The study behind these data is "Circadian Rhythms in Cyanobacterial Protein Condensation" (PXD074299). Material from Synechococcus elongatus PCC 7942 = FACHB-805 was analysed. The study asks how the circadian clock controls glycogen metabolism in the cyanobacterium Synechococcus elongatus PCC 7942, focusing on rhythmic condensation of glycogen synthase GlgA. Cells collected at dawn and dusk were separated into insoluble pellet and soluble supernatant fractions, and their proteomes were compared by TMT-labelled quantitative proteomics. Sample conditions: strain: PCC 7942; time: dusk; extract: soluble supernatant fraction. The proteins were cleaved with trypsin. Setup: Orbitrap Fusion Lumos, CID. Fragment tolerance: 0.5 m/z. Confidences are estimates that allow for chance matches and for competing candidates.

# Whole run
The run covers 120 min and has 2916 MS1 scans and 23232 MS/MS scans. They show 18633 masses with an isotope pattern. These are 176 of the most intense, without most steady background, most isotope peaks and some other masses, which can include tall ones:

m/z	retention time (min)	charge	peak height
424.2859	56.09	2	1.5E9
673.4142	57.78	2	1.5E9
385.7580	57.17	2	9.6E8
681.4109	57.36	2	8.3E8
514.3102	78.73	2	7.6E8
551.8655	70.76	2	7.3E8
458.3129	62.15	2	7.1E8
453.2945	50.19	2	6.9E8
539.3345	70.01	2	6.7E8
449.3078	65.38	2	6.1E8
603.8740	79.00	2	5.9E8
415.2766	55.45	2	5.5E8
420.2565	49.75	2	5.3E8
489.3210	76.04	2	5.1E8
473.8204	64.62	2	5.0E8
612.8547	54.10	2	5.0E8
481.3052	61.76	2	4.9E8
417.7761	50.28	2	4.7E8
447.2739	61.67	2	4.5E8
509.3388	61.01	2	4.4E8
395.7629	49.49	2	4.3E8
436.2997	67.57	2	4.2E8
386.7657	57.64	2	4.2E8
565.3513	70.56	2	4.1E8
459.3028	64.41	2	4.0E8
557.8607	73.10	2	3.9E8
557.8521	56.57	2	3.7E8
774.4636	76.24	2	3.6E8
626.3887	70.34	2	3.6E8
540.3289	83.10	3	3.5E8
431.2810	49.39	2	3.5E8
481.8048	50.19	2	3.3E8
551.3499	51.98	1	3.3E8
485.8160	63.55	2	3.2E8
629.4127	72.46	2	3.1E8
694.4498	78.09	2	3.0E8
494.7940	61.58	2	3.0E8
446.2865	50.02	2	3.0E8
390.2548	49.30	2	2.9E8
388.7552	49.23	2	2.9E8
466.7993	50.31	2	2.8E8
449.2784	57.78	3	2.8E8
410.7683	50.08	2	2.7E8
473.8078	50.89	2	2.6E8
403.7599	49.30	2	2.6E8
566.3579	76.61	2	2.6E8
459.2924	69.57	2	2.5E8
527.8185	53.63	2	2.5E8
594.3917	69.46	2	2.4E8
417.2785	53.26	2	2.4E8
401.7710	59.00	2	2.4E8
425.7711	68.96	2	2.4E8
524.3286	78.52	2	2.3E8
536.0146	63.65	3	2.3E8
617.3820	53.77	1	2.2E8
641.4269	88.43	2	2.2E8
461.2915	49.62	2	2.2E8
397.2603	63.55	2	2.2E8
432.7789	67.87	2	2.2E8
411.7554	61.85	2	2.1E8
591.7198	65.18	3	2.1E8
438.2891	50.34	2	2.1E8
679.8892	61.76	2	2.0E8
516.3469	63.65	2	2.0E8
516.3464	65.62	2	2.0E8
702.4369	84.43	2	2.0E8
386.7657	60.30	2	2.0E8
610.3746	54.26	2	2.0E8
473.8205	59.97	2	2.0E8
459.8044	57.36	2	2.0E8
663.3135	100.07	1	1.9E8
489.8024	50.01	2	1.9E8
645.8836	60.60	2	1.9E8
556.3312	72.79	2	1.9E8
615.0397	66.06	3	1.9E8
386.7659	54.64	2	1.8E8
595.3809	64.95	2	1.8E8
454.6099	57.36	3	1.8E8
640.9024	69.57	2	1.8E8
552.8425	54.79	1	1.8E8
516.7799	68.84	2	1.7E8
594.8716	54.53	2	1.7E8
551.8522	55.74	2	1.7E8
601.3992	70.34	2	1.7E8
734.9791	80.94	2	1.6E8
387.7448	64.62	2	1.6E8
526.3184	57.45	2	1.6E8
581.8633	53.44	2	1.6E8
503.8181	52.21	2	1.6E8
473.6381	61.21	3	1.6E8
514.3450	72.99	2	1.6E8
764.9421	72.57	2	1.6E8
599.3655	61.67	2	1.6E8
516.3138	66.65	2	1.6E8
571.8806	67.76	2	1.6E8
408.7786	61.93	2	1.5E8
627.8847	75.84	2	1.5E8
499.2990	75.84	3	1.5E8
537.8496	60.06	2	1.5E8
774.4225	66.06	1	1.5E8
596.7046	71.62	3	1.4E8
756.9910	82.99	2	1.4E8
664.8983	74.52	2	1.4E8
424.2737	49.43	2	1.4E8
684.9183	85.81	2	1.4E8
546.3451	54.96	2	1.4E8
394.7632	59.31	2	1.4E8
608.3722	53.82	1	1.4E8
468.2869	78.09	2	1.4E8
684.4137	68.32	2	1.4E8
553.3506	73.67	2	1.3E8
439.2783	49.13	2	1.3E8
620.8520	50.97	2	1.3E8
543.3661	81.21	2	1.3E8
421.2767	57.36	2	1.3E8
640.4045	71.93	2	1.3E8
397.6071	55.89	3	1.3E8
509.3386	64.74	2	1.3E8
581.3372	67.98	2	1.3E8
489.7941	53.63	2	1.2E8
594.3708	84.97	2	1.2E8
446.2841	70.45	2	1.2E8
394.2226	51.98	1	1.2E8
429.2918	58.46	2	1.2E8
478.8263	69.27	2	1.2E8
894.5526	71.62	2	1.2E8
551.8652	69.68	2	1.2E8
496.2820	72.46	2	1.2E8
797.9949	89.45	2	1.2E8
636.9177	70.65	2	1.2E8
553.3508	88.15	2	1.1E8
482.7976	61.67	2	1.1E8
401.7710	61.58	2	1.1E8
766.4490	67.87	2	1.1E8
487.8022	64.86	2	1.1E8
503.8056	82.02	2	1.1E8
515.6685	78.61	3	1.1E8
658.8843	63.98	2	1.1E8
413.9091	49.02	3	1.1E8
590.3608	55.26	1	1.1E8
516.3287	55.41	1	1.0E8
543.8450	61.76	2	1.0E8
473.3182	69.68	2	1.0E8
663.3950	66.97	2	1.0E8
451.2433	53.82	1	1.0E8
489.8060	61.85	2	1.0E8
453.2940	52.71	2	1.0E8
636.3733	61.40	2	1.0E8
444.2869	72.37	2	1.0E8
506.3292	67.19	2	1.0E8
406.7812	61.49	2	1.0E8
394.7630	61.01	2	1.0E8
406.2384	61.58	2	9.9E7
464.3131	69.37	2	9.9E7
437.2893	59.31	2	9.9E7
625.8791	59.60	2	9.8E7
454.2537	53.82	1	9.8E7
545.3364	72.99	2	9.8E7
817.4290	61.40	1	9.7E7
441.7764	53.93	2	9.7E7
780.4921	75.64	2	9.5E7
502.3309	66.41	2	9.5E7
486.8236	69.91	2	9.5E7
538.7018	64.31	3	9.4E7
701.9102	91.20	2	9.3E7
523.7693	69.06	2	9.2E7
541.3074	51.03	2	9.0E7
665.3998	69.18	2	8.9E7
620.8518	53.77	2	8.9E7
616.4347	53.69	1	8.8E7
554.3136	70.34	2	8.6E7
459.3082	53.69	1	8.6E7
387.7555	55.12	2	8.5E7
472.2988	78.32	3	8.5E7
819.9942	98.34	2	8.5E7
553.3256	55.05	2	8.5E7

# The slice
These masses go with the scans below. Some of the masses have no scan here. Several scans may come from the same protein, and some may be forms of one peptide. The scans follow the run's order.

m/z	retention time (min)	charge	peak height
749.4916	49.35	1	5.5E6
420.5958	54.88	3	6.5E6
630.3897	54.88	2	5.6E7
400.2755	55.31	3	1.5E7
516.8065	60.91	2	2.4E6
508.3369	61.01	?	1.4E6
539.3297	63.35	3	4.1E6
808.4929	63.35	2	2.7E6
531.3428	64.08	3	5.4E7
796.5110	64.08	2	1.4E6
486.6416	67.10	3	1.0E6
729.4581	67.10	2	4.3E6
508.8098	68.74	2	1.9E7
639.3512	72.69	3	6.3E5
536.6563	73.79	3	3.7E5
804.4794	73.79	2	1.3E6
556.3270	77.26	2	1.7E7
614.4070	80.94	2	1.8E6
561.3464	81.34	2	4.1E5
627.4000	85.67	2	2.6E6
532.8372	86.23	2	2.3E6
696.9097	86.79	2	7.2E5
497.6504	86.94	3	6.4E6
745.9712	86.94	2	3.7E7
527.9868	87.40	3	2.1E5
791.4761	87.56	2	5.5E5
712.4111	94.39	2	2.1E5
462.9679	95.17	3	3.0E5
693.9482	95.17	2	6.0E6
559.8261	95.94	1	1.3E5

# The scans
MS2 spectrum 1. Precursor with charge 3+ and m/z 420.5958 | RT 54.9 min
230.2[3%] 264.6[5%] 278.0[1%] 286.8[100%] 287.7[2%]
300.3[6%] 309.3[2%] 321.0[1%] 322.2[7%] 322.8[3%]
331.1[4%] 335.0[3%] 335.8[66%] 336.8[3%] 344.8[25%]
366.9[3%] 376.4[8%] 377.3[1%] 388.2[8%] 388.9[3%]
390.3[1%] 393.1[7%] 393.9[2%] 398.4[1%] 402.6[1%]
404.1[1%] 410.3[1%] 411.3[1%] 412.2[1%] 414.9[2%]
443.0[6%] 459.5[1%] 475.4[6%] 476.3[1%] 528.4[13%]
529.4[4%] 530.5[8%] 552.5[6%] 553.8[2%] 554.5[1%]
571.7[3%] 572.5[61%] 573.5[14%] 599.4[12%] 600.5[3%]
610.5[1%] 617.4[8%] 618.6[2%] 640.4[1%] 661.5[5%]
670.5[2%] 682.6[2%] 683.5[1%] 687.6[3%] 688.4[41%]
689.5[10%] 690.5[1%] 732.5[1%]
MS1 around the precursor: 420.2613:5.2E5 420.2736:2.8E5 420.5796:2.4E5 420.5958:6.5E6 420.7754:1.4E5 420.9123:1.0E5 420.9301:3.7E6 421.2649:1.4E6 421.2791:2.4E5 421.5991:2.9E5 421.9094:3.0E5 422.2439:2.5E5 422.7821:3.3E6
Ion assignments: y1 = 376.4, y2 = 475.4, y3 = 572.5, y3++ = 286.8, b2 = 388.2, b4 = 530.5, b5 = 617.4, b6 = 688.4, b6++ = 344.8, b8++ = 443.0, b5-H2O = 599.4, b5-H2O++ = 300.3, b6-H2O++ = 335.8, y1 13C = 377.3, y2 13C = 476.3, y3 13C = 573.5, b5-H2O 13C = 600.5, b5 13C = 618.6, b6 13C = 689.5
Potential peptides:
- [TMT6plex]-SAAASAPVK[TMT6plex] (confidence 99%)
Protein: Single-stranded DNA-binding protein (Synpcc7942_0079, Q31S58)

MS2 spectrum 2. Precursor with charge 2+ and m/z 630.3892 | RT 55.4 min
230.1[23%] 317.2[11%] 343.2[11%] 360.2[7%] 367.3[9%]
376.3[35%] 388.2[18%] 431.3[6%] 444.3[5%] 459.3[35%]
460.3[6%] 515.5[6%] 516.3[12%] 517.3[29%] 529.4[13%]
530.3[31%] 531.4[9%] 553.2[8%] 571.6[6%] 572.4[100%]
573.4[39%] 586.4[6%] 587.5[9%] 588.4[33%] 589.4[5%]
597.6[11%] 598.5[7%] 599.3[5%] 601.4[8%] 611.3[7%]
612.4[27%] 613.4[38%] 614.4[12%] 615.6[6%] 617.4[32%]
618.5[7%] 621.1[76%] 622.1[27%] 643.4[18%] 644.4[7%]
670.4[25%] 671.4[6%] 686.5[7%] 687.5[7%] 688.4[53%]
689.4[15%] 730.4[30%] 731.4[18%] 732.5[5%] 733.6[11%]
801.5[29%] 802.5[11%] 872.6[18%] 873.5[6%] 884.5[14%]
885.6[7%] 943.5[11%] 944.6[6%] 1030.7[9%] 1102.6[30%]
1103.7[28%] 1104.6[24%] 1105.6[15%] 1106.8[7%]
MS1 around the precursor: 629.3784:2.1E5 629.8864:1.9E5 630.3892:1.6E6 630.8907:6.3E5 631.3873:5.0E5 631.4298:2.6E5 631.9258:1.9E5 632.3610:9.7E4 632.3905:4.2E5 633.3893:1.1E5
Same neutral mass as scan 1, at another charge. Recurring here: scan 1's b2, b4, b5, b6, y1 and y3.
Ion assignments: y1 = 376.3, y3 = 572.4, y4 = 643.4, y5 = 730.4, y6 = 801.5, y7 = 872.6, y8 = 943.5, b1 = 317.2, b2 = 388.2, b3 = 459.3, b4 = 530.3, b5 = 617.4, b6 = 688.4, b8 = 884.5, b6-H2O = 670.4, a2 = 360.2, a3 = 431.3, parent-H2O++ = 621.1, b3 13C = 460.3, b4 13C = 531.4, y3 13C = 573.4, b5 13C = 618.5, y4 13C = 644.4, b6-H2O 13C = 671.4, b6 13C = 689.4, y5 13C = 731.4, y6 13C = 802.5, y7 13C = 873.5, b8 13C = 885.6, y8 13C = 944.6
Potential peptides:
- [TMT6plex]-SAAASAPVK[TMT6plex] (confidence 99%)
Protein: Single-stranded DNA-binding protein (Synpcc7942_0079, Q31S58)

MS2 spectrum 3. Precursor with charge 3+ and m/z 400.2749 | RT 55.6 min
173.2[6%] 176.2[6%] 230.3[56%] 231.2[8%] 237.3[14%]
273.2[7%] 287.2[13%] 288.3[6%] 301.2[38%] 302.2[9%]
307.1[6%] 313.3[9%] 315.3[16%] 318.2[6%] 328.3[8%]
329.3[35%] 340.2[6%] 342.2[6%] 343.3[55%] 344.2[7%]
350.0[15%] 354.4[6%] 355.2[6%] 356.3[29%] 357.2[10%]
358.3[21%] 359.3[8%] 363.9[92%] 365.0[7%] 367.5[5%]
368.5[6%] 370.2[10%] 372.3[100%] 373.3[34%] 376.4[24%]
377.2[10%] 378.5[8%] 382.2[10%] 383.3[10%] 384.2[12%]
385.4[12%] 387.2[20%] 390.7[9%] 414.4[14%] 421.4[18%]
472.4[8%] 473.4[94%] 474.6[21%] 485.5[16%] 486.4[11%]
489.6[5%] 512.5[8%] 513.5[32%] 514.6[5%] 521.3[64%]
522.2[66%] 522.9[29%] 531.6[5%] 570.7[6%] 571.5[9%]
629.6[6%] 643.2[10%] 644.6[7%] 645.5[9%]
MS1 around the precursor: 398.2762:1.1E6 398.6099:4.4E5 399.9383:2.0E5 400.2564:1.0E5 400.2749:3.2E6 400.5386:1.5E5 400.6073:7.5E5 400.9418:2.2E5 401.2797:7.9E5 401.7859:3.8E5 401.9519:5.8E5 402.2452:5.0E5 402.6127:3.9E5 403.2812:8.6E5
Ion assignments: y1 = 376.4, y2 = 473.4, y2++ = 237.3, y3 = 629.6, b1 = 301.2, b2 = 414.4, b3 = 513.5, b5++ = 363.9, a1 = 273.2, a3 = 485.5, y2 13C = 474.6, b3 13C = 514.6
Potential peptides:
- [TMT6plex]-ALVGRPK[TMT6plex] (confidence 90%)
Protein: ATPase (Synpcc7942_0564, Q31QS3)

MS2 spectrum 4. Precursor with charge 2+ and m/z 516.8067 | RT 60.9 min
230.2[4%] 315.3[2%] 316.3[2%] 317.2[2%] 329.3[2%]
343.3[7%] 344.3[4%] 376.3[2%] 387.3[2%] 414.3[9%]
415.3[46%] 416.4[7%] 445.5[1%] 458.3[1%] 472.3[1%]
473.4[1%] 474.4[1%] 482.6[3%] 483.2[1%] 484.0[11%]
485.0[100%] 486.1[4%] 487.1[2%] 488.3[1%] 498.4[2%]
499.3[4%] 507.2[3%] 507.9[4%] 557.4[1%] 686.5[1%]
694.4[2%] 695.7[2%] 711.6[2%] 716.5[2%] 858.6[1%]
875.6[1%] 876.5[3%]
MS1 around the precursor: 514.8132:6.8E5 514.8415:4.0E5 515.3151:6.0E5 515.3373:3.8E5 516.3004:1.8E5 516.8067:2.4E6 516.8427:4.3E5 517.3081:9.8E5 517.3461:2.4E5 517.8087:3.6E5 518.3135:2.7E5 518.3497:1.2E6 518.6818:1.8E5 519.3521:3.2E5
Ion assignments: b1 = 317.2, b2 = 414.3, a3 = 499.3, parent-H2O++ = 507.9
Potential peptides:
- [TMT6plex]-SPLLAM[Oxidation]R (confidence 90%)
Protein: Protein nucleotidyltransferase YdiU (ydiU, Q8KPU0)

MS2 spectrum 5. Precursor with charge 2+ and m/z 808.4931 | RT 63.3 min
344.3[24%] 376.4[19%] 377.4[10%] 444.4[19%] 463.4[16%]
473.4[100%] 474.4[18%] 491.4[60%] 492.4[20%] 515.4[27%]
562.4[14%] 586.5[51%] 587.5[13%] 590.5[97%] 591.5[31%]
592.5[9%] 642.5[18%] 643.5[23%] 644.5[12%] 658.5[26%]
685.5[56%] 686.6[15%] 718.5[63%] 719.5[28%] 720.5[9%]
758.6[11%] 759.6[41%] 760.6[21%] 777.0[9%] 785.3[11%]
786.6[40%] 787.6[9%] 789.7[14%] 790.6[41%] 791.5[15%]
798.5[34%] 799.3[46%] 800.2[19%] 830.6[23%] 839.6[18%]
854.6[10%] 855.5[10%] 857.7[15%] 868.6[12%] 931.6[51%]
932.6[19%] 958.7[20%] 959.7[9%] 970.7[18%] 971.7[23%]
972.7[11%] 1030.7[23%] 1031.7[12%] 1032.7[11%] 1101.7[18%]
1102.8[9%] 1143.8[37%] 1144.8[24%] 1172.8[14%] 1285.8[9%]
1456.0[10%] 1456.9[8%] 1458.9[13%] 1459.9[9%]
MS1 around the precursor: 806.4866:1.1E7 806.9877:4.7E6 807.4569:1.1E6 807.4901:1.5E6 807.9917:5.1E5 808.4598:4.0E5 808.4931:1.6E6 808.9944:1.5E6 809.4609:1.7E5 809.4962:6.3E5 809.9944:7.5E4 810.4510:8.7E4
Ion assignments: y1 = 376.4, y2 = 473.4, y4 = 658.5, y5 = 759.6, y6 = 830.6, y7 = 931.6, y8 = 1030.7, y9 = 1101.7, y10 = 1172.8, y11 = 1285.8, y11++ = 643.5, b2 = 444.4, b3 = 515.4, b4 = 586.5, b5 = 685.5, b6 = 786.6, b7 = 857.7, b8 = 958.7, b10 = 1143.8, b7-H2O = 839.6, a6 = 758.6, parent-H2O++ = 799.3, y2 13C = 474.4, b4 13C = 587.5, b5 13C = 686.6, y5 13C = 760.6, b6 13C = 787.6, y7 13C = 932.6, b8 13C = 959.7, y8 13C = 1031.7, y9 13C = 1102.8, b10 13C = 1144.8
Potential peptides:
- [TMT6plex]-TLAAVTATGQPK[TMT6plex] (confidence 99%)
Protein: Acetylornithine aminotransferase (argD, Q31PP6)

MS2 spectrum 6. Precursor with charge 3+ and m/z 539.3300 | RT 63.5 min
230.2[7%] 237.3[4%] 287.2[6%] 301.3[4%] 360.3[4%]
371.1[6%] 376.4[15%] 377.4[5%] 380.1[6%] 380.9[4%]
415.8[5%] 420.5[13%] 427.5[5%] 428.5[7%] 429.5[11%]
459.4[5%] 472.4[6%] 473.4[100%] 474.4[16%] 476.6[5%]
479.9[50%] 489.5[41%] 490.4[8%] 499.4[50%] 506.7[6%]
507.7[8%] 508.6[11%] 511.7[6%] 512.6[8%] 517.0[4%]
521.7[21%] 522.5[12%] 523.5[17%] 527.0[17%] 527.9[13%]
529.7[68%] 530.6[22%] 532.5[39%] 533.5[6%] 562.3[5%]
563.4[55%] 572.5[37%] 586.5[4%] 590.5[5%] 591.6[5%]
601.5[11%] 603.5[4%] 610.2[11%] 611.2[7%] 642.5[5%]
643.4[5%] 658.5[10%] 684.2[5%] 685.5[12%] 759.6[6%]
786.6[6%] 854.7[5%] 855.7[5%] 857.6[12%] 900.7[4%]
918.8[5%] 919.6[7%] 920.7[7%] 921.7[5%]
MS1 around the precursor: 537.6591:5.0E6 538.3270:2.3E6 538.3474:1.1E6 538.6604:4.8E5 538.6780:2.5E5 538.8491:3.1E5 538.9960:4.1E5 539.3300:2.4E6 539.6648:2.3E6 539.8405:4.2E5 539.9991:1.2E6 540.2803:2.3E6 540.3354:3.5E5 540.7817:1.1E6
Same neutral mass as scan 5, at another charge and at about the same time. Recurring here: scan 5's b4, b5, b6, b7, y1, y2, y4 and y5.
Ion assignments: y1 = 376.4, y2 = 473.4, y2++ = 237.3, y3 = 601.5, y3++ = 301.3, y4 = 658.5, y5 = 759.6, y6++ = 415.8, b4 = 586.5, b5 = 685.5, b6 = 786.6, b7 = 857.6, b7++ = 429.5, b8++ = 479.9, b9++ = 508.6, b10++ = 572.5, b7-H2O++ = 420.5, b9-H2O++ = 499.4, b10-H2O++ = 563.4, y1 13C = 377.4, y2 13C = 474.4
Potential peptides:
- [TMT6plex]-TLAAVTATGQPK[TMT6plex] (confidence 99%)
Protein: Acetylornithine aminotransferase (argD, Q31PP6)

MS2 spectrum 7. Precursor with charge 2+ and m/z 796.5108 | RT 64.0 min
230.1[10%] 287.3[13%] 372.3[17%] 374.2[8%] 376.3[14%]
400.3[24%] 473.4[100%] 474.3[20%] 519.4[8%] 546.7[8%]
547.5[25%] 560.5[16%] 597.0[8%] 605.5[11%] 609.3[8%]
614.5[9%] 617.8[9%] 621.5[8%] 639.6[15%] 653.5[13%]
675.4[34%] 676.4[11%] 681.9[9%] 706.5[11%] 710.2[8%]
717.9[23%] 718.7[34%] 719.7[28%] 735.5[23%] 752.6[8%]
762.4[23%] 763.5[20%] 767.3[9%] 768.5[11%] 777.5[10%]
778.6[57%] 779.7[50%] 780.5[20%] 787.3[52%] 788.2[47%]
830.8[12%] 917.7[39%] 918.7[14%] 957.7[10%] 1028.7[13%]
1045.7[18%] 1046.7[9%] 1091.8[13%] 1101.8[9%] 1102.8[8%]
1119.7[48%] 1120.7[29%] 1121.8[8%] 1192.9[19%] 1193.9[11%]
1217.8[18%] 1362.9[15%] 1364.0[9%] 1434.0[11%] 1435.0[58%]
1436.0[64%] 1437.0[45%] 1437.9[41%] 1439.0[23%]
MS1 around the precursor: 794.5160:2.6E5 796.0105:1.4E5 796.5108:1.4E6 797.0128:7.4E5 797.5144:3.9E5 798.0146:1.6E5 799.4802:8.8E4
Ion assignments: y1 = 376.3, y2 = 473.4, y3 = 830.8, y4 = 917.7, y5 = 1045.7, y6 = 1192.9, y6++ = 597.0, y7++ = 653.5, b1 = 287.3, b2 = 400.3, b3 = 547.5, b4 = 675.4, b5 = 762.4, b6 = 1119.7, b6++ = 560.5, y5-NH3 = 1028.7, a2 = 372.3, a3 = 519.4, parent-H2O++ = 787.3, y2 13C = 474.3, b4 13C = 676.4, y4 13C = 918.7, y5 13C = 1046.7, b6 13C = 1120.7, y6 13C = 1193.9
Potential peptides:
- [TMT6plex]-GLFQSK[TMT6plex]PK[TMT6plex] (confidence 99%)
Protein: Uncharacterized protein (Synpcc7942_0843, Q31PZ5)

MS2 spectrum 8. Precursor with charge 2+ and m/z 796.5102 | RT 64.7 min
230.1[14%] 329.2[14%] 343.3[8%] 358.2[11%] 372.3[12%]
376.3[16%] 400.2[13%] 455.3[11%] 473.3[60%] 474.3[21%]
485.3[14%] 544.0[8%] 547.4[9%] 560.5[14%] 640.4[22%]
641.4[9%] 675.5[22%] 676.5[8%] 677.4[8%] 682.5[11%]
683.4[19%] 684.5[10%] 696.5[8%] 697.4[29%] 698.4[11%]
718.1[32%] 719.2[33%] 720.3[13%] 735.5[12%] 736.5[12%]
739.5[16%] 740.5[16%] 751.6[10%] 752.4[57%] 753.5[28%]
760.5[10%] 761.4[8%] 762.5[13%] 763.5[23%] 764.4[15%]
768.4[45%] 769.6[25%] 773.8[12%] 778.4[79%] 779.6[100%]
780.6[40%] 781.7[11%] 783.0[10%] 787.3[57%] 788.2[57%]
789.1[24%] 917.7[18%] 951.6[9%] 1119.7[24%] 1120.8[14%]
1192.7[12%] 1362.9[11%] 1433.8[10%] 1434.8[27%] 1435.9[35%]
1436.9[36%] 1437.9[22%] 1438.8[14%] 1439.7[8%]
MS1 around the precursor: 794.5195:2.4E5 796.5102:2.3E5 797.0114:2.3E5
Same precursor as scan 7. The peaks in common include that scan's b4, b5, b6, b6++, y1, y2, y4 and y6.
Ion assignments: y1 = 376.3, y2 = 473.3, y4 = 917.7, y6 = 1192.7, b2 = 400.2, b3 = 547.4, b4 = 675.5, b5 = 762.5, b6 = 1119.7, b6++ = 560.5, y1-H2O = 358.2, y2-H2O = 455.3, a2 = 372.3, parent-H2O++ = 787.3, y2 13C = 474.3, b4 13C = 676.5, b6 13C = 1120.8
Potential peptides:
- [TMT6plex]-GLFQSK[TMT6plex]PK[TMT6plex] (confidence 99%)
Protein: Uncharacterized protein (Synpcc7942_0843, Q31PZ5)

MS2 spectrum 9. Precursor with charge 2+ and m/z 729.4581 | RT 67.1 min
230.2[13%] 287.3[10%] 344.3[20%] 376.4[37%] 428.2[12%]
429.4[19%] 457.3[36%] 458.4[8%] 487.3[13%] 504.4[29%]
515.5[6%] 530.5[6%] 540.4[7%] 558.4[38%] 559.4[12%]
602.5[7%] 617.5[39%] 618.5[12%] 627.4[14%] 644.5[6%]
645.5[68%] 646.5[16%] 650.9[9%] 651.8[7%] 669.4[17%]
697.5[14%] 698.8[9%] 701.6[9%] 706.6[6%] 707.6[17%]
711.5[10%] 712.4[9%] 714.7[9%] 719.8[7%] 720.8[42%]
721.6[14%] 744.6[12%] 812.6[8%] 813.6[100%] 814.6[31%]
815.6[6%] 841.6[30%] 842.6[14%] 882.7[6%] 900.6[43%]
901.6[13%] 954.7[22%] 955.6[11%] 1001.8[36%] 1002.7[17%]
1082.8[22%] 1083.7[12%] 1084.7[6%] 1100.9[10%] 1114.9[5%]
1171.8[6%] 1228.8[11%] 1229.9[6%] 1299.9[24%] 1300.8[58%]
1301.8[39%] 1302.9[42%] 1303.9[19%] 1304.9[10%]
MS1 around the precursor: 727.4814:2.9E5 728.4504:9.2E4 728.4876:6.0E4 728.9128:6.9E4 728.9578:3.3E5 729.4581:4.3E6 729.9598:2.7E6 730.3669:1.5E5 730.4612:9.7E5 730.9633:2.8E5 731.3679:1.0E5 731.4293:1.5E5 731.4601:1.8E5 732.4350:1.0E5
Ion assignments: y1 = 376.4, y2 = 504.4, y3 = 617.5, y5 = 813.6, y6 = 900.6, y7 = 1001.8, y8 = 1114.9, y9 = 1171.8, b1 = 287.3, b2 = 344.3, b3 = 457.3, b4 = 558.4, b5 = 645.5, b7 = 841.6, b8 = 954.7, b9 = 1082.8, y2-NH3 = 487.3, y6-H2O = 882.7, b4-H2O = 540.4, b5-H2O = 627.4, a3 = 429.4, a4 = 530.5, parent-H2O++ = 720.8, b3 13C = 458.4, b4 13C = 559.4, y3 13C = 618.5, b5 13C = 646.5, y5 13C = 814.6, b7 13C = 842.6, y6 13C = 901.6, b8 13C = 955.6, y7 13C = 1002.7, b9 13C = 1083.7
Potential peptides:
- [TMT6plex]-GGLTSPVLQK[TMT6plex] (confidence 99%)
Protein: ATPase (Synpcc7942_0564, Q31QS3)

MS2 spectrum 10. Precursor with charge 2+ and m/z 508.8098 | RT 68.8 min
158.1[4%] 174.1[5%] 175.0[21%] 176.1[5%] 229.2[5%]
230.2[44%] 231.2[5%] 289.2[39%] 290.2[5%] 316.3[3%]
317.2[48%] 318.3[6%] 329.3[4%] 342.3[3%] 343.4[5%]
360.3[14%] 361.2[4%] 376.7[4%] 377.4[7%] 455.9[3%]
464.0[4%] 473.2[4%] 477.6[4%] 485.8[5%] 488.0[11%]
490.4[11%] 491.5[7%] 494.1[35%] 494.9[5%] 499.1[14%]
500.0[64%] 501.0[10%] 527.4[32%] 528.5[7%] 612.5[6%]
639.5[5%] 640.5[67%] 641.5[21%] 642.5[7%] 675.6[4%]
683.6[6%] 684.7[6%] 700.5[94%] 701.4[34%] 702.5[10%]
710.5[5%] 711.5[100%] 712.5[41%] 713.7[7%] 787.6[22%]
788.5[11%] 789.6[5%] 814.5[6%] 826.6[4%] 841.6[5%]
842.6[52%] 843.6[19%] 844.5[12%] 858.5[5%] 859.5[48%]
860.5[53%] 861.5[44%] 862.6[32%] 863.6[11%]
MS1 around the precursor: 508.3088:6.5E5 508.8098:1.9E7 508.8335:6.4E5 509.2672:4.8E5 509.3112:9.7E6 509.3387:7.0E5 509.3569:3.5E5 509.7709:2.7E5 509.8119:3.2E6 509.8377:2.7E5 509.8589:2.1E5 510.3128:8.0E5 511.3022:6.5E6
Ion assignments: y1 = 175.0, y3 = 377.4, y4 = 490.4, y6 = 700.5, b1 = 317.2, b3 = 527.4, b4 = 640.5, b5 = 711.5, b6 = 842.6, y1-NH3 = 158.1, y3-NH3 = 360.3, y4-NH3 = 473.2, a1 = 289.2, a4 = 612.5, a6 = 814.5, parent-H2O++ = 500.0, y3-NH3 13C = 361.2, b3 13C = 528.5, b4 13C = 641.5, y6 13C = 701.4, b5 13C = 712.5, b6 13C = 843.6
Potential peptides:
- [TMT6plex]-SPLLAMR (confidence 90%)
Protein: Protein nucleotidyltransferase YdiU (ydiU, Q8KPU0)

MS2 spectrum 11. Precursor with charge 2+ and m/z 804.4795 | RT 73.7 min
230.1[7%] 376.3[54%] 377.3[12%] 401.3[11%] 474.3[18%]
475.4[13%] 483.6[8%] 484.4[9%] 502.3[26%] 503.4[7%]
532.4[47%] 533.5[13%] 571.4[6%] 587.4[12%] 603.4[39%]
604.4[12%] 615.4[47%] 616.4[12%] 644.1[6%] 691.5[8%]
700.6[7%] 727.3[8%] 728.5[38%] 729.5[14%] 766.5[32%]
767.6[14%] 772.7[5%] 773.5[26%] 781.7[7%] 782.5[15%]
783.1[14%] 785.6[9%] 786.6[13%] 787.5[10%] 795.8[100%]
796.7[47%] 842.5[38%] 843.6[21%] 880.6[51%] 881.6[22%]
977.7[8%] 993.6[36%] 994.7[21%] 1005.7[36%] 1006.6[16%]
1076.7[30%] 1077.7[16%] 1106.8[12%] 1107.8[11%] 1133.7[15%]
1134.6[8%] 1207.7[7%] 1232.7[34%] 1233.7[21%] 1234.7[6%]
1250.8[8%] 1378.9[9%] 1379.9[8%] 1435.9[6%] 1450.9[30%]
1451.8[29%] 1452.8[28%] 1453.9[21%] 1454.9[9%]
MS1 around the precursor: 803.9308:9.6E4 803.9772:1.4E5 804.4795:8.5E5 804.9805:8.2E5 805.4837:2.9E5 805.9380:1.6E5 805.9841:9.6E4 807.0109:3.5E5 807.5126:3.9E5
Ion assignments: y1 = 376.3, y2 = 475.4, y3 = 532.4, y4 = 603.4, y5 = 766.5, y6 = 880.6, y7 = 993.6, y8 = 1106.8, y9 = 1207.7, b2 = 401.3, b3 = 502.3, b4 = 615.4, b5 = 728.5, b6 = 842.5, b7 = 1005.7, b8 = 1076.7, b9 = 1133.7, b10 = 1232.7, b3-H2O = 484.4, a3 = 474.3, a4 = 587.4, a5 = 700.6, a7 = 977.7, parent-H2O++ = 795.8, y1 13C = 377.3, b3 13C = 503.4, y3 13C = 533.5, y4 13C = 604.4, b4 13C = 616.4, b5 13C = 729.5, y5 13C = 767.6, b6 13C = 843.6, y6 13C = 881.6, y7 13C = 994.7, b7 13C = 1006.6, b8 13C = 1077.7, y8 13C = 1107.8, b9 13C = 1134.6, b10 13C = 1233.7
Potential peptides:
- [TMT6plex]-GNTLLNYAGVK[TMT6plex] (confidence 99%)
Protein: C-3 methyl transferase (Synpcc7942_0057, Q31S80)

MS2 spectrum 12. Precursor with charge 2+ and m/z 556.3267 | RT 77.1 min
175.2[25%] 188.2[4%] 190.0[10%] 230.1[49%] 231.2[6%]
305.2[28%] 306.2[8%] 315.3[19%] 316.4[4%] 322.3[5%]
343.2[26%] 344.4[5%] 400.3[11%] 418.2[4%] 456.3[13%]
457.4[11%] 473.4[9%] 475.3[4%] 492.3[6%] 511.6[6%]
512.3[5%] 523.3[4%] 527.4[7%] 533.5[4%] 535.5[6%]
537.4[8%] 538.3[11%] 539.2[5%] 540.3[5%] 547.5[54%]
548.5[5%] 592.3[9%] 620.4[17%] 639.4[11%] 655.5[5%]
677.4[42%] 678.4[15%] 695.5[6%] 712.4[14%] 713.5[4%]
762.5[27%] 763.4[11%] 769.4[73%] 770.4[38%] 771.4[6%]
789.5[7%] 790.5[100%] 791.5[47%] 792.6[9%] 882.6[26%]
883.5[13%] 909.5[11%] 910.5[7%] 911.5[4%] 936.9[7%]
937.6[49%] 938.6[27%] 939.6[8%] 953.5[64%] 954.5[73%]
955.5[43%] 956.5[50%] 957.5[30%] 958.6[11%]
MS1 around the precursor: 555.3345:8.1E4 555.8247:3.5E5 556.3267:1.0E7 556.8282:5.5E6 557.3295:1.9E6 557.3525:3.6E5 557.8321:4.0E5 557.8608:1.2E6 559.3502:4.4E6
Ion assignments: y1 = 175.2, y2 = 322.3, y4 = 492.3, y5 = 655.5, y6 = 712.4, y7 = 769.4, b1 = 343.2, b2 = 400.3, b4 = 620.4, b5 = 677.4, b6 = 790.5, b7 = 937.6, y2-NH3 = 305.2, y3-NH3 = 418.2, y4-NH3 = 475.3, a1 = 315.3, a4 = 592.3, a6 = 762.5, parent-H2O++ = 547.5, b5 13C = 678.4, y6 13C = 713.5, y7 13C = 770.4, b6 13C = 791.5, b7 13C = 938.6
Potential peptides:
- [TMT6plex]-LGGYGLFR (confidence 99%)
Protein: Proton-translocating NADH-quinone oxidoreductase, chain M (Synpcc7942_2092, Q31LE7)

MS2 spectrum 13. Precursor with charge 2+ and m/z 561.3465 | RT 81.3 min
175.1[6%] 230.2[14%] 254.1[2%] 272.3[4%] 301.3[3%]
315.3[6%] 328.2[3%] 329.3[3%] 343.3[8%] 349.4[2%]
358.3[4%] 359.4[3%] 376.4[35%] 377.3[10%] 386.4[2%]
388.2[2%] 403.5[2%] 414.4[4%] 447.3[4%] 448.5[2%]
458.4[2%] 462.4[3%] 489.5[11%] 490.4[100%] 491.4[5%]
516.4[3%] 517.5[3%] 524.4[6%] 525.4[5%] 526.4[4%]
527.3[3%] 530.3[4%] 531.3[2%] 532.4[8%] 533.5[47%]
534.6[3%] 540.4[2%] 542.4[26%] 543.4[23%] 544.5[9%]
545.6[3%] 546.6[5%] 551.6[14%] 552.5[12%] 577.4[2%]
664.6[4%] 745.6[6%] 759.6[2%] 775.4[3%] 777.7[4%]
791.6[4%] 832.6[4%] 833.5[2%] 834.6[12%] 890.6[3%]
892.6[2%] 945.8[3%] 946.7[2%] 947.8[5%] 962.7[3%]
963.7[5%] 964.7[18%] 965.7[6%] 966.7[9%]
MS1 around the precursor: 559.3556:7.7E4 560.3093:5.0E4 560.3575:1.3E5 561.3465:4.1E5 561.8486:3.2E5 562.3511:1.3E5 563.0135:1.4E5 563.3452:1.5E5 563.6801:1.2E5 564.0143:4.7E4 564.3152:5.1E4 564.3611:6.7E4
Ion assignments: y4 = 458.4, y7 = 745.6, b1 = 377.3, b3 = 577.4, b4 = 664.6, b5 = 777.7, b6 = 834.6, b7 = 947.8, b5-H2O = 759.6, a1 = 349.4
Potential peptides:
- [TMT6plex]-FSLSLGLR (confidence 90%)
Protein: Rqc2 homolog RqcH (rqcH, Q31PG3)

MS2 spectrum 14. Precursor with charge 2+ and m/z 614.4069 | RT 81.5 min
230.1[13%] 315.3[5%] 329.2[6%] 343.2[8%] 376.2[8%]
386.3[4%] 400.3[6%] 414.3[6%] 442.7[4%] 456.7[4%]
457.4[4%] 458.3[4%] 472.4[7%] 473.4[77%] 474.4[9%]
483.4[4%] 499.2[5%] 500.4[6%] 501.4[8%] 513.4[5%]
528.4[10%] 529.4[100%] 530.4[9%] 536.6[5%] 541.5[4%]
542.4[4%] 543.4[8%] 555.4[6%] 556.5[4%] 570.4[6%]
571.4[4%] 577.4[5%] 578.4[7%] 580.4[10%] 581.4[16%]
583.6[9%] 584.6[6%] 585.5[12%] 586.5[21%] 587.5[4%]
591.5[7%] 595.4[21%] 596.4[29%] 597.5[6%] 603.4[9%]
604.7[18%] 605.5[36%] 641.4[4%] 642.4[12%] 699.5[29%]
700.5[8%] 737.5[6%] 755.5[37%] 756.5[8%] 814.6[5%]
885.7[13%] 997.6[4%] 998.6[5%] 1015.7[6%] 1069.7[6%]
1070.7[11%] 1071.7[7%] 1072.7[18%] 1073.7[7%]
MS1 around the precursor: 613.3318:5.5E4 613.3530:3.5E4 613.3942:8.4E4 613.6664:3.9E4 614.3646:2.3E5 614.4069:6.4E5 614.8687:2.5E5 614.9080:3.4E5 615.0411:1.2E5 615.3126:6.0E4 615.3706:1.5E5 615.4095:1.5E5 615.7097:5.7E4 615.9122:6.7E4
Ion assignments: y1 = 376.2, y2 = 473.4, y3 = 586.5, y4 = 699.5, y5 = 814.6, y6 = 885.7, b1 = 343.2, b2 = 414.3, b3 = 529.4, b4 = 642.4, b5 = 755.5, b5-H2O = 737.5, a1 = 315.3, a2 = 386.3, a3 = 501.4, parent-H2O++ = 605.5, y2 13C = 474.4, b3 13C = 530.4, y3 13C = 587.5, y4 13C = 700.5, b5 13C = 756.5
Potential peptides:
- [TMT6plex]-LADLLPK[TMT6plex] (confidence 99%)
Protein: Probable proteinase (Synpcc7942_1622, Q31MR7)

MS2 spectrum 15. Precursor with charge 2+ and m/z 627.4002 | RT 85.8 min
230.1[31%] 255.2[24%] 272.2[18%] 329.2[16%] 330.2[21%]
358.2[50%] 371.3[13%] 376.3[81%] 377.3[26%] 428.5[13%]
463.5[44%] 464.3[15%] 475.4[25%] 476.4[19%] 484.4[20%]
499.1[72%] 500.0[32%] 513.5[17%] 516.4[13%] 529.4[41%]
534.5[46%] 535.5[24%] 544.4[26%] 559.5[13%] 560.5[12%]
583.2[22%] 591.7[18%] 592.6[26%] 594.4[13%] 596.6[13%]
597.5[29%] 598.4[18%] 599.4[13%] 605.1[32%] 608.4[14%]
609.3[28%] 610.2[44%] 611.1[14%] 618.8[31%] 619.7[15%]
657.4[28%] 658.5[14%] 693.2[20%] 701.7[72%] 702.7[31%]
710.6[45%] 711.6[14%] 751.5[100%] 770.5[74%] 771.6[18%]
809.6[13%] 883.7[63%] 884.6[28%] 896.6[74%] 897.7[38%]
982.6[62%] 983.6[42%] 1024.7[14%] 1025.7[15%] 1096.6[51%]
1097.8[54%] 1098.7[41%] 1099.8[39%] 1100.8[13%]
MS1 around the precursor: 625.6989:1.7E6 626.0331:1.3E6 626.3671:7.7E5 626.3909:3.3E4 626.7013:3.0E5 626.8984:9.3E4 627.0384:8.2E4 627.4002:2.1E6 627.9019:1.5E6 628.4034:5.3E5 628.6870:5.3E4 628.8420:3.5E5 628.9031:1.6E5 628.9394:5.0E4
Ion assignments: y2 = 272.2, y3 = 371.3, y4 = 484.4, y5 = 597.5, y6 = 710.6, y7 = 896.6, b1 = 358.2, b2 = 544.4, b3 = 657.4, b4 = 770.5, b5 = 883.7, b6 = 982.6, y2-NH3 = 255.2, a1 = 330.2, a2 = 516.4, parent-H2O++ = 618.8, b3 13C = 658.5, y6 13C = 711.6, b4 13C = 771.6, b5 13C = 884.6, y7 13C = 897.7, b6 13C = 983.6
Potential peptides:
- [TMT6plex]-QWLLIVPR (confidence 99%)
Protein: 5',5'''-P-1,P-4-tetraphosphate phosphorylase II-like (Synpcc7942_1600, Q31MT9)

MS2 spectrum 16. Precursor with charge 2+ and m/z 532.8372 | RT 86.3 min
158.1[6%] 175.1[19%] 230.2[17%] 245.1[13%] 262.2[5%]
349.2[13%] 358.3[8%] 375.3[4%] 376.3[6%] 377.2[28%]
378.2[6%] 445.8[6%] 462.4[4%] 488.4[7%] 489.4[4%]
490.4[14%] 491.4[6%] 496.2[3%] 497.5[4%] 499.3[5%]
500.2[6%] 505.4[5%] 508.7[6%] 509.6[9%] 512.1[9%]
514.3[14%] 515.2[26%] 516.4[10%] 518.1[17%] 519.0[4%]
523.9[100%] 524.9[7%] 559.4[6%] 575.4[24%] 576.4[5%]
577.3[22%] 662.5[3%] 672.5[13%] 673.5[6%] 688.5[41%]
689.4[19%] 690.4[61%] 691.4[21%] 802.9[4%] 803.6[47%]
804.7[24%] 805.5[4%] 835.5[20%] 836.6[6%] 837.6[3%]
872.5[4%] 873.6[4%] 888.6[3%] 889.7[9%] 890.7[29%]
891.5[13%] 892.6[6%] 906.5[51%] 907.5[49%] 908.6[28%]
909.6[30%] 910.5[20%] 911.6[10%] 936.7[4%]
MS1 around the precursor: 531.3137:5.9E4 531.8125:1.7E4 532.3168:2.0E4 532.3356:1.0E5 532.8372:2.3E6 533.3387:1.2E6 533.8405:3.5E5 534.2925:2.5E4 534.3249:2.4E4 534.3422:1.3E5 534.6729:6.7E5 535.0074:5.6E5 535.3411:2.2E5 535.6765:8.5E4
Ion assignments: y1 = 175.1, y2 = 262.2, y3 = 375.3, y4 = 488.4, y5 = 575.4, y6 = 688.5, b1 = 377.2, b2 = 490.4, b3 = 577.3, b4 = 690.4, b5 = 803.6, b6 = 890.7, y1-NH3 = 158.1, y3-NH3 = 358.3, b3-H2O = 559.4, b4-H2O = 672.5, b6-H2O = 872.5, a1 = 349.2, a2 = 462.4, a4 = 662.5, y2-NH3 or y4++ = 245.1, parent-H2O++ = 523.9, b1 13C = 378.2, b2 13C = 491.4, y5 13C = 576.4, b4-H2O 13C = 673.5, y6 13C = 689.4, b4 13C = 691.4, b5 13C = 804.7, b6 13C = 891.5
Potential peptides:
- [TMT6plex]-FLSLLSR (confidence 99%)
Protein: Translocation and assembly module TamB C-terminal domain-containing protein (Synpcc7942_1788, Q31MA1)

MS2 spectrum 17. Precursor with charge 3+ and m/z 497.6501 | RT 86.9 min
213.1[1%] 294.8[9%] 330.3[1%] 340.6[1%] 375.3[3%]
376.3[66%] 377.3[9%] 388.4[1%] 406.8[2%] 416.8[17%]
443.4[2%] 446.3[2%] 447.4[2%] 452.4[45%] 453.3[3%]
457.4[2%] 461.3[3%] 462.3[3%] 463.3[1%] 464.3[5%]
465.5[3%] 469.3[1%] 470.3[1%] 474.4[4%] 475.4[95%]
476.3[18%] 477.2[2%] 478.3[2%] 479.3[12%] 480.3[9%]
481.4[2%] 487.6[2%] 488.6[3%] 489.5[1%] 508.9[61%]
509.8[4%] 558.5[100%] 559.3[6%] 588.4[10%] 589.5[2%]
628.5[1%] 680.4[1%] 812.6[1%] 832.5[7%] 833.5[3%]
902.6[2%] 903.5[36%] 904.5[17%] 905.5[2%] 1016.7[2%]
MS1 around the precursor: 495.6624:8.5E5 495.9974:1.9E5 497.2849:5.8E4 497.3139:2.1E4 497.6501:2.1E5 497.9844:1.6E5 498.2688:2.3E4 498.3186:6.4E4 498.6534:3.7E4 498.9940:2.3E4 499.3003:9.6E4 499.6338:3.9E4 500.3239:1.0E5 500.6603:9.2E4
Ion assignments: y1 = 376.3, y2 = 475.4, y3 = 588.4, y3++ = 294.8, b6 = 832.5, b6++ = 416.8, b7 = 903.5, b7++ = 452.4, b8 = 1016.7, b8++ = 508.9, b9++ = 558.5, y2-H2O = 457.4, y1 13C = 377.3, y2 13C = 476.3, y3 13C = 589.5, b6 13C = 833.5, b7 13C = 904.5
Potential peptides:
- [TMT6plex]-VLADFGAIVK[TMT6plex] (confidence 99%)
Protein: Glycine--tRNA ligase beta subunit (glyS, Q31SB9)

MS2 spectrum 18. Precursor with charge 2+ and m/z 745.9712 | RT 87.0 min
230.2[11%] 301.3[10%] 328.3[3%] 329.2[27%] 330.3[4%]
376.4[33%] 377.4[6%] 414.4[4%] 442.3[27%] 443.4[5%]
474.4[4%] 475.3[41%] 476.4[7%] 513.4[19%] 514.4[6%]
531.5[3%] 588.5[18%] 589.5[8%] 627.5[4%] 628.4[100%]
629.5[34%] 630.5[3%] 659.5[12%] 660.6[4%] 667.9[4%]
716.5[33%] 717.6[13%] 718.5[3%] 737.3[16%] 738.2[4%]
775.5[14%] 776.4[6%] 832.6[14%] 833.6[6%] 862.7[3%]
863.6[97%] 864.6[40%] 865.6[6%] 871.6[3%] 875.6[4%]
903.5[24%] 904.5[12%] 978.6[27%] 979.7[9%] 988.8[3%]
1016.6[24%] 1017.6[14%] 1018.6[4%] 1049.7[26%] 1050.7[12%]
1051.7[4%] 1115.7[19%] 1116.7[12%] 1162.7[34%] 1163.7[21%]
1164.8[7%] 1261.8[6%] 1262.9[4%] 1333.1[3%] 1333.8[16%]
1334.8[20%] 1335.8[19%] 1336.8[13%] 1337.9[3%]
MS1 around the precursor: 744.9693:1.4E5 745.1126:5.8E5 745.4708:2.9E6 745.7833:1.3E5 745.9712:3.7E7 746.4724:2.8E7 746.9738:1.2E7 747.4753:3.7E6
Same neutral mass as scan 17, at another charge and at about the same time. The peaks in common include scan 17's b6, b7, b8, y1, y2 and y3.
Ion assignments: y1 = 376.4, y2 = 475.3, y3 = 588.5, y4 = 659.5, y5 = 716.5, y6 = 863.6, y7 = 978.6, y8 = 1049.7, y9 = 1162.7, b1 = 329.2, b2 = 442.3, b3 = 513.4, b4 = 628.4, b5 = 775.5, b6 = 832.6, b7 = 903.5, b8 = 1016.6, b9 = 1115.7, a1 = 301.3, a2 = 414.4, a7 = 875.6, parent-H2O++ = 737.3, y1 13C = 377.4, b2 13C = 443.4, y2 13C = 476.4, b3 13C = 514.4, y3 13C = 589.5, b4 13C = 629.5, y4 13C = 660.6, y5 13C = 717.6, b5 13C = 776.4, b6 13C = 833.6, y6 13C = 864.6, b7 13C = 904.5, y7 13C = 979.7, b8 13C = 1017.6, y8 13C = 1050.7, b9 13C = 1116.7, y9 13C = 1163.7
Potential peptides:
- [TMT6plex]-VLADFGAIVK[TMT6plex] (confidence 99%)
Protein: Glycine--tRNA ligase beta subunit (glyS, Q31SB9)

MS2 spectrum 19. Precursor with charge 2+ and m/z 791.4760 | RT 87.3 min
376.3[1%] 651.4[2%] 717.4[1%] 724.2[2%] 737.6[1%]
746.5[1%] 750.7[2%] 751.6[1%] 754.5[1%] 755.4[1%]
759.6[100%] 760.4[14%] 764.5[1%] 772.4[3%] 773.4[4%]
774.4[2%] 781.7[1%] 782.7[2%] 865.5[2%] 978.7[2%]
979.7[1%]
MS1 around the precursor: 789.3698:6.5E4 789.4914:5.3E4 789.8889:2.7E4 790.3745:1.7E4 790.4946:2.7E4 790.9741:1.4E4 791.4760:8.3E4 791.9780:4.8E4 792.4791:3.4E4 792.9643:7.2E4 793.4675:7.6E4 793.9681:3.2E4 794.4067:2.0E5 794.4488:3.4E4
Ion assignments: y1 = 376.3, y3 = 651.4, b4 = 717.4
Potential peptides:
- [TMT6plex]-M[Oxidation]NILTLFQK[TMT6plex] (confidence 90%)
Protein: Biopolymer transport ExbB like protein (Synpcc7942_2429, Q31KG0)

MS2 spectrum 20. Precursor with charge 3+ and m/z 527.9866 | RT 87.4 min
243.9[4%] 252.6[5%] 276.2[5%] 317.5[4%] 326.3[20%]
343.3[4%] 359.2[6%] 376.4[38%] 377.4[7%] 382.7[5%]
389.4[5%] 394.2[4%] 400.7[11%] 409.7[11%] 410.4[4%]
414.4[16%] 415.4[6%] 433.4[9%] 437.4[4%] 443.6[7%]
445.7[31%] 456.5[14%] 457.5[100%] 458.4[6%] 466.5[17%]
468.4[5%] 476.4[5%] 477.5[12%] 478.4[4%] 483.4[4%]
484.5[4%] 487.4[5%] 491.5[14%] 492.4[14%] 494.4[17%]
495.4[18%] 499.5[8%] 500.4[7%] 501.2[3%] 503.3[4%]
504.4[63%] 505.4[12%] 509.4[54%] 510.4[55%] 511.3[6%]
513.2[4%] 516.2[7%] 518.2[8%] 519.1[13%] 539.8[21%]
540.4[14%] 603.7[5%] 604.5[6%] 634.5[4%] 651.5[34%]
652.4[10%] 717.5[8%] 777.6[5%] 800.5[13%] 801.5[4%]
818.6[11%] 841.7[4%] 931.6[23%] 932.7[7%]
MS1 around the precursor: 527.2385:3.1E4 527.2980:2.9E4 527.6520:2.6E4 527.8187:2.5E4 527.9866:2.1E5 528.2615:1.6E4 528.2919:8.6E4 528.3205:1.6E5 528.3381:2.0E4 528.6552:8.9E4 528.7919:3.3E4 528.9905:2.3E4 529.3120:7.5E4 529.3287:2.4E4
Same neutral mass as scan 19, at another charge and at about the same time. The peaks in common include that scan's b4, y1 and y3.
Ion assignments: y1 = 376.4, y2 = 504.4, y3 = 651.5, y3++ = 326.3, y5++ = 433.4, b3 = 604.5, b4 = 717.5, b5 = 818.6, b5++ = 409.7, b6 = 931.6, b6++ = 466.5, b7++ = 539.8, y2-NH3 = 487.4, b5-H2O = 800.5, b5-H2O++ = 400.7, b6-H2O++ = 457.5, y2 13C = 505.4, y3 13C = 652.4, b6 13C = 932.7
Potential peptides:
- [TMT6plex]-M[Oxidation]NILTLFQK[TMT6plex] (confidence 99%)
Protein: Biopolymer transport ExbB like protein (Synpcc7942_2429, Q31KG0)

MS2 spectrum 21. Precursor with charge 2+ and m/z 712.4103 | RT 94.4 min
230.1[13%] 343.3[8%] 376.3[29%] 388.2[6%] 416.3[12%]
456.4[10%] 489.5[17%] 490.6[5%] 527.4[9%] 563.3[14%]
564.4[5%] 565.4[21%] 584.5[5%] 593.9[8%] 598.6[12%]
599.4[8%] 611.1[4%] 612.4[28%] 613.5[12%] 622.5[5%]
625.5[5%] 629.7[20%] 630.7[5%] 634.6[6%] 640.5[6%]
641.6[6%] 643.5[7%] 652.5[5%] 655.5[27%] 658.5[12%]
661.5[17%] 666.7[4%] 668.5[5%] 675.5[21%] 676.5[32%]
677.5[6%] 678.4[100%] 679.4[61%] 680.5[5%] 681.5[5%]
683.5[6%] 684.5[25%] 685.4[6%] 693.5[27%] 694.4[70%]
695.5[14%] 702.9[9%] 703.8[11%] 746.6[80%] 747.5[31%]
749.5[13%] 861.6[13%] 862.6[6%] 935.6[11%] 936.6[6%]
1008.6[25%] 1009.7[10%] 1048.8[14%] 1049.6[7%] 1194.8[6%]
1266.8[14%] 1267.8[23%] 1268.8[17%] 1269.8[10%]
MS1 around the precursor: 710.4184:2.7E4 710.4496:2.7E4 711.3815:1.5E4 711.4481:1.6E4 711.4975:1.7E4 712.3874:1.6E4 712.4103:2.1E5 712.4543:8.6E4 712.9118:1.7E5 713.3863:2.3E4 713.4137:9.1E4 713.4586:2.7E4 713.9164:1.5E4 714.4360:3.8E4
Ion assignments: y1 = 376.3, y2 = 489.5, y3 = 675.5, y4 = 746.6, y5 = 861.6, y6 = 1008.6, b1 = 416.3, b2 = 563.3, b3 = 678.4, b4 = 749.5, b5 = 935.6, b6 = 1048.8, y3-NH3 = 658.5, a1 = 388.2, parent-H2O++ = 703.8, y2 13C = 490.6, b2 13C = 564.4, y4 13C = 747.5, y5 13C = 862.6, b5 13C = 936.6, y6 13C = 1009.7, b6 13C = 1049.6
Potential peptides:
- [TMT6plex]-WFDAWLK[TMT6plex] (confidence 99%)
Protein: Xaa-Pro dipeptidyl-peptidase C-terminal domain-containing protein (Synpcc7942_0594, Q31QP3)

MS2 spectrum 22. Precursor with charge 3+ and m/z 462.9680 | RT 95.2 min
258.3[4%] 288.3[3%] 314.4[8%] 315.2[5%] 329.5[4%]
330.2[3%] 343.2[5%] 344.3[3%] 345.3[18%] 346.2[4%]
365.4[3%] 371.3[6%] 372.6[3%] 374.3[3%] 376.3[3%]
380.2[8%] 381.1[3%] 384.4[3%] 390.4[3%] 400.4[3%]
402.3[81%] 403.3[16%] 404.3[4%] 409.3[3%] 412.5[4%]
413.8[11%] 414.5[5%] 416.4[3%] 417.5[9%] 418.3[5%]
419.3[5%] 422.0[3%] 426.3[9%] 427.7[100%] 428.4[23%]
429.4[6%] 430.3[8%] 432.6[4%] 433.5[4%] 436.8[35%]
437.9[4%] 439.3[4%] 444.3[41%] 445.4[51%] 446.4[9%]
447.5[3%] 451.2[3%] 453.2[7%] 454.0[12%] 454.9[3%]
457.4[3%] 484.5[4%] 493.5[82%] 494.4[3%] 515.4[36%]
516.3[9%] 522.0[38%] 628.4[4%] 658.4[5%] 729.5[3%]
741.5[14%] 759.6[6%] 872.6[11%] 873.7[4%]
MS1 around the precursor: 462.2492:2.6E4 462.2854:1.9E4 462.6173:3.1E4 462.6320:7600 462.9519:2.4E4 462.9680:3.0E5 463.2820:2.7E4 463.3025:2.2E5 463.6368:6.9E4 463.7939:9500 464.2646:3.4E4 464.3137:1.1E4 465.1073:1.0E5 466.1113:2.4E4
Ion assignments: y2 = 288.3, y3 = 345.3, y4 = 402.3, y5 = 515.4, y5++ = 258.3, y6 = 628.4, y7 = 729.5, y7++ = 365.4, b5 = 759.6, b6 = 872.6, b6++ = 436.8, b7++ = 493.5, b8++ = 522.0, b5-H2O = 741.5, y4 13C = 403.3, y5 13C = 516.3, b6 13C = 873.7
Potential peptides:
- [TMT6plex]-TTLLTLIGGLR (confidence 99%)
Protein: ATPase (Synpcc7942_0564, Q31QS3)

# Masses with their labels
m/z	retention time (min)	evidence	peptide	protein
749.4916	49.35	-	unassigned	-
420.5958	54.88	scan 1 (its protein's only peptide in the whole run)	[TMT6plex]-SAAASAPVK[TMT6plex]	Single-stranded DNA-binding protein (Q31S58) (rests on one peptide)
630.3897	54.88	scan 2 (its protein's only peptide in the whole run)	[TMT6plex]-SAAASAPVK[TMT6plex]	Single-stranded DNA-binding protein (Q31S58) (rests on one peptide)
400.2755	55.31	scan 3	[TMT6plex]-ALVGRPK[TMT6plex]	ATPase (Q31QS3)
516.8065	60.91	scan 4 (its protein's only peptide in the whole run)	[TMT6plex]-SPLLAM[Oxidation]R	ydiU (rests on one peptide)
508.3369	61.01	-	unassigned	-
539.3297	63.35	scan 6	[TMT6plex]-TLAAVTATGQPK[TMT6plex]	argD
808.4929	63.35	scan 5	[TMT6plex]-TLAAVTATGQPK[TMT6plex]	argD
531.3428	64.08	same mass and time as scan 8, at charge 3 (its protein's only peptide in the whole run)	[TMT6plex]-GLFQSK[TMT6plex]PK[TMT6plex]	Uncharacterized protein (Q31PZ5) (rests on one peptide)
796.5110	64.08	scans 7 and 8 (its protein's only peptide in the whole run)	[TMT6plex]-GLFQSK[TMT6plex]PK[TMT6plex]	Uncharacterized protein (Q31PZ5) (rests on one peptide)
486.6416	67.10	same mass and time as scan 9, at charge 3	[TMT6plex]-GGLTSPVLQK[TMT6plex]	ATPase (Q31QS3)
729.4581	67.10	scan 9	[TMT6plex]-GGLTSPVLQK[TMT6plex]	ATPase (Q31QS3)
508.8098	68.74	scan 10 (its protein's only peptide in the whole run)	[TMT6plex]-SPLLAMR	ydiU (rests on one peptide)
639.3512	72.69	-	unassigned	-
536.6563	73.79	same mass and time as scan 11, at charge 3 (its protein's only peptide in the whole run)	[TMT6plex]-GNTLLNYAGVK[TMT6plex]	C-3 methyl transferase (Q31S80) (rests on one peptide)
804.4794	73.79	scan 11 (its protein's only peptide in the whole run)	[TMT6plex]-GNTLLNYAGVK[TMT6plex]	C-3 methyl transferase (Q31S80) (rests on one peptide)
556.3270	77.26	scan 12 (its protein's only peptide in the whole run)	[TMT6plex]-LGGYGLFR	Proton-translocating NADH-quinone oxidoreductase, chain M (Q31LE7) (rests on one peptide)
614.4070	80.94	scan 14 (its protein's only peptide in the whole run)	[TMT6plex]-LADLLPK[TMT6plex]	Probable proteinase (Q31MR7) (rests on one peptide)
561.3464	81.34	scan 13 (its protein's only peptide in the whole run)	[TMT6plex]-FSLSLGLR	rqcH (rests on one peptide)
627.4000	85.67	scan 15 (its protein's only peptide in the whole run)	[TMT6plex]-QWLLIVPR	5',5'''-P-1,P-4-tetraphosphate phosphorylase II-like (Q31MT9) (rests on one peptide)
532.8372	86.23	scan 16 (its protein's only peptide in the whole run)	[TMT6plex]-FLSLLSR	Translocation and assembly module TamB C-terminal domain-containing protein (Q31MA1) (rests on one peptide)
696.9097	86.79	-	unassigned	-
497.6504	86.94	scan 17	[TMT6plex]-VLADFGAIVK[TMT6plex]	glyS
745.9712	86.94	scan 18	[TMT6plex]-VLADFGAIVK[TMT6plex]	glyS
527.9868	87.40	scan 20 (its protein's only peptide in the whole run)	[TMT6plex]-M[Oxidation]NILTLFQK[TMT6plex]	Biopolymer transport ExbB like protein (Q31KG0) (rests on one peptide)
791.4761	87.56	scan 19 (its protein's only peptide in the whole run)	[TMT6plex]-M[Oxidation]NILTLFQK[TMT6plex]	Biopolymer transport ExbB like protein (Q31KG0) (rests on one peptide)
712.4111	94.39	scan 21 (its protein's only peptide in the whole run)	[TMT6plex]-WFDAWLK[TMT6plex]	Xaa-Pro dipeptidyl-peptidase C-terminal domain-containing protein (Q31QP3) (rests on one peptide)
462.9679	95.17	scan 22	[TMT6plex]-TTLLTLIGGLR	ATPase (Q31QS3)
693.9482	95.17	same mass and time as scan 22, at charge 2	[TMT6plex]-TTLLTLIGGLR	ATPase (Q31QS3)
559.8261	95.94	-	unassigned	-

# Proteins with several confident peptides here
- Scans 3, 9 and 22: 3 peptides of ATPase (Synpcc7942_0564, Q31QS3). These scans cover residues 50-60, 160-166 and 227-236 of its 237 residues.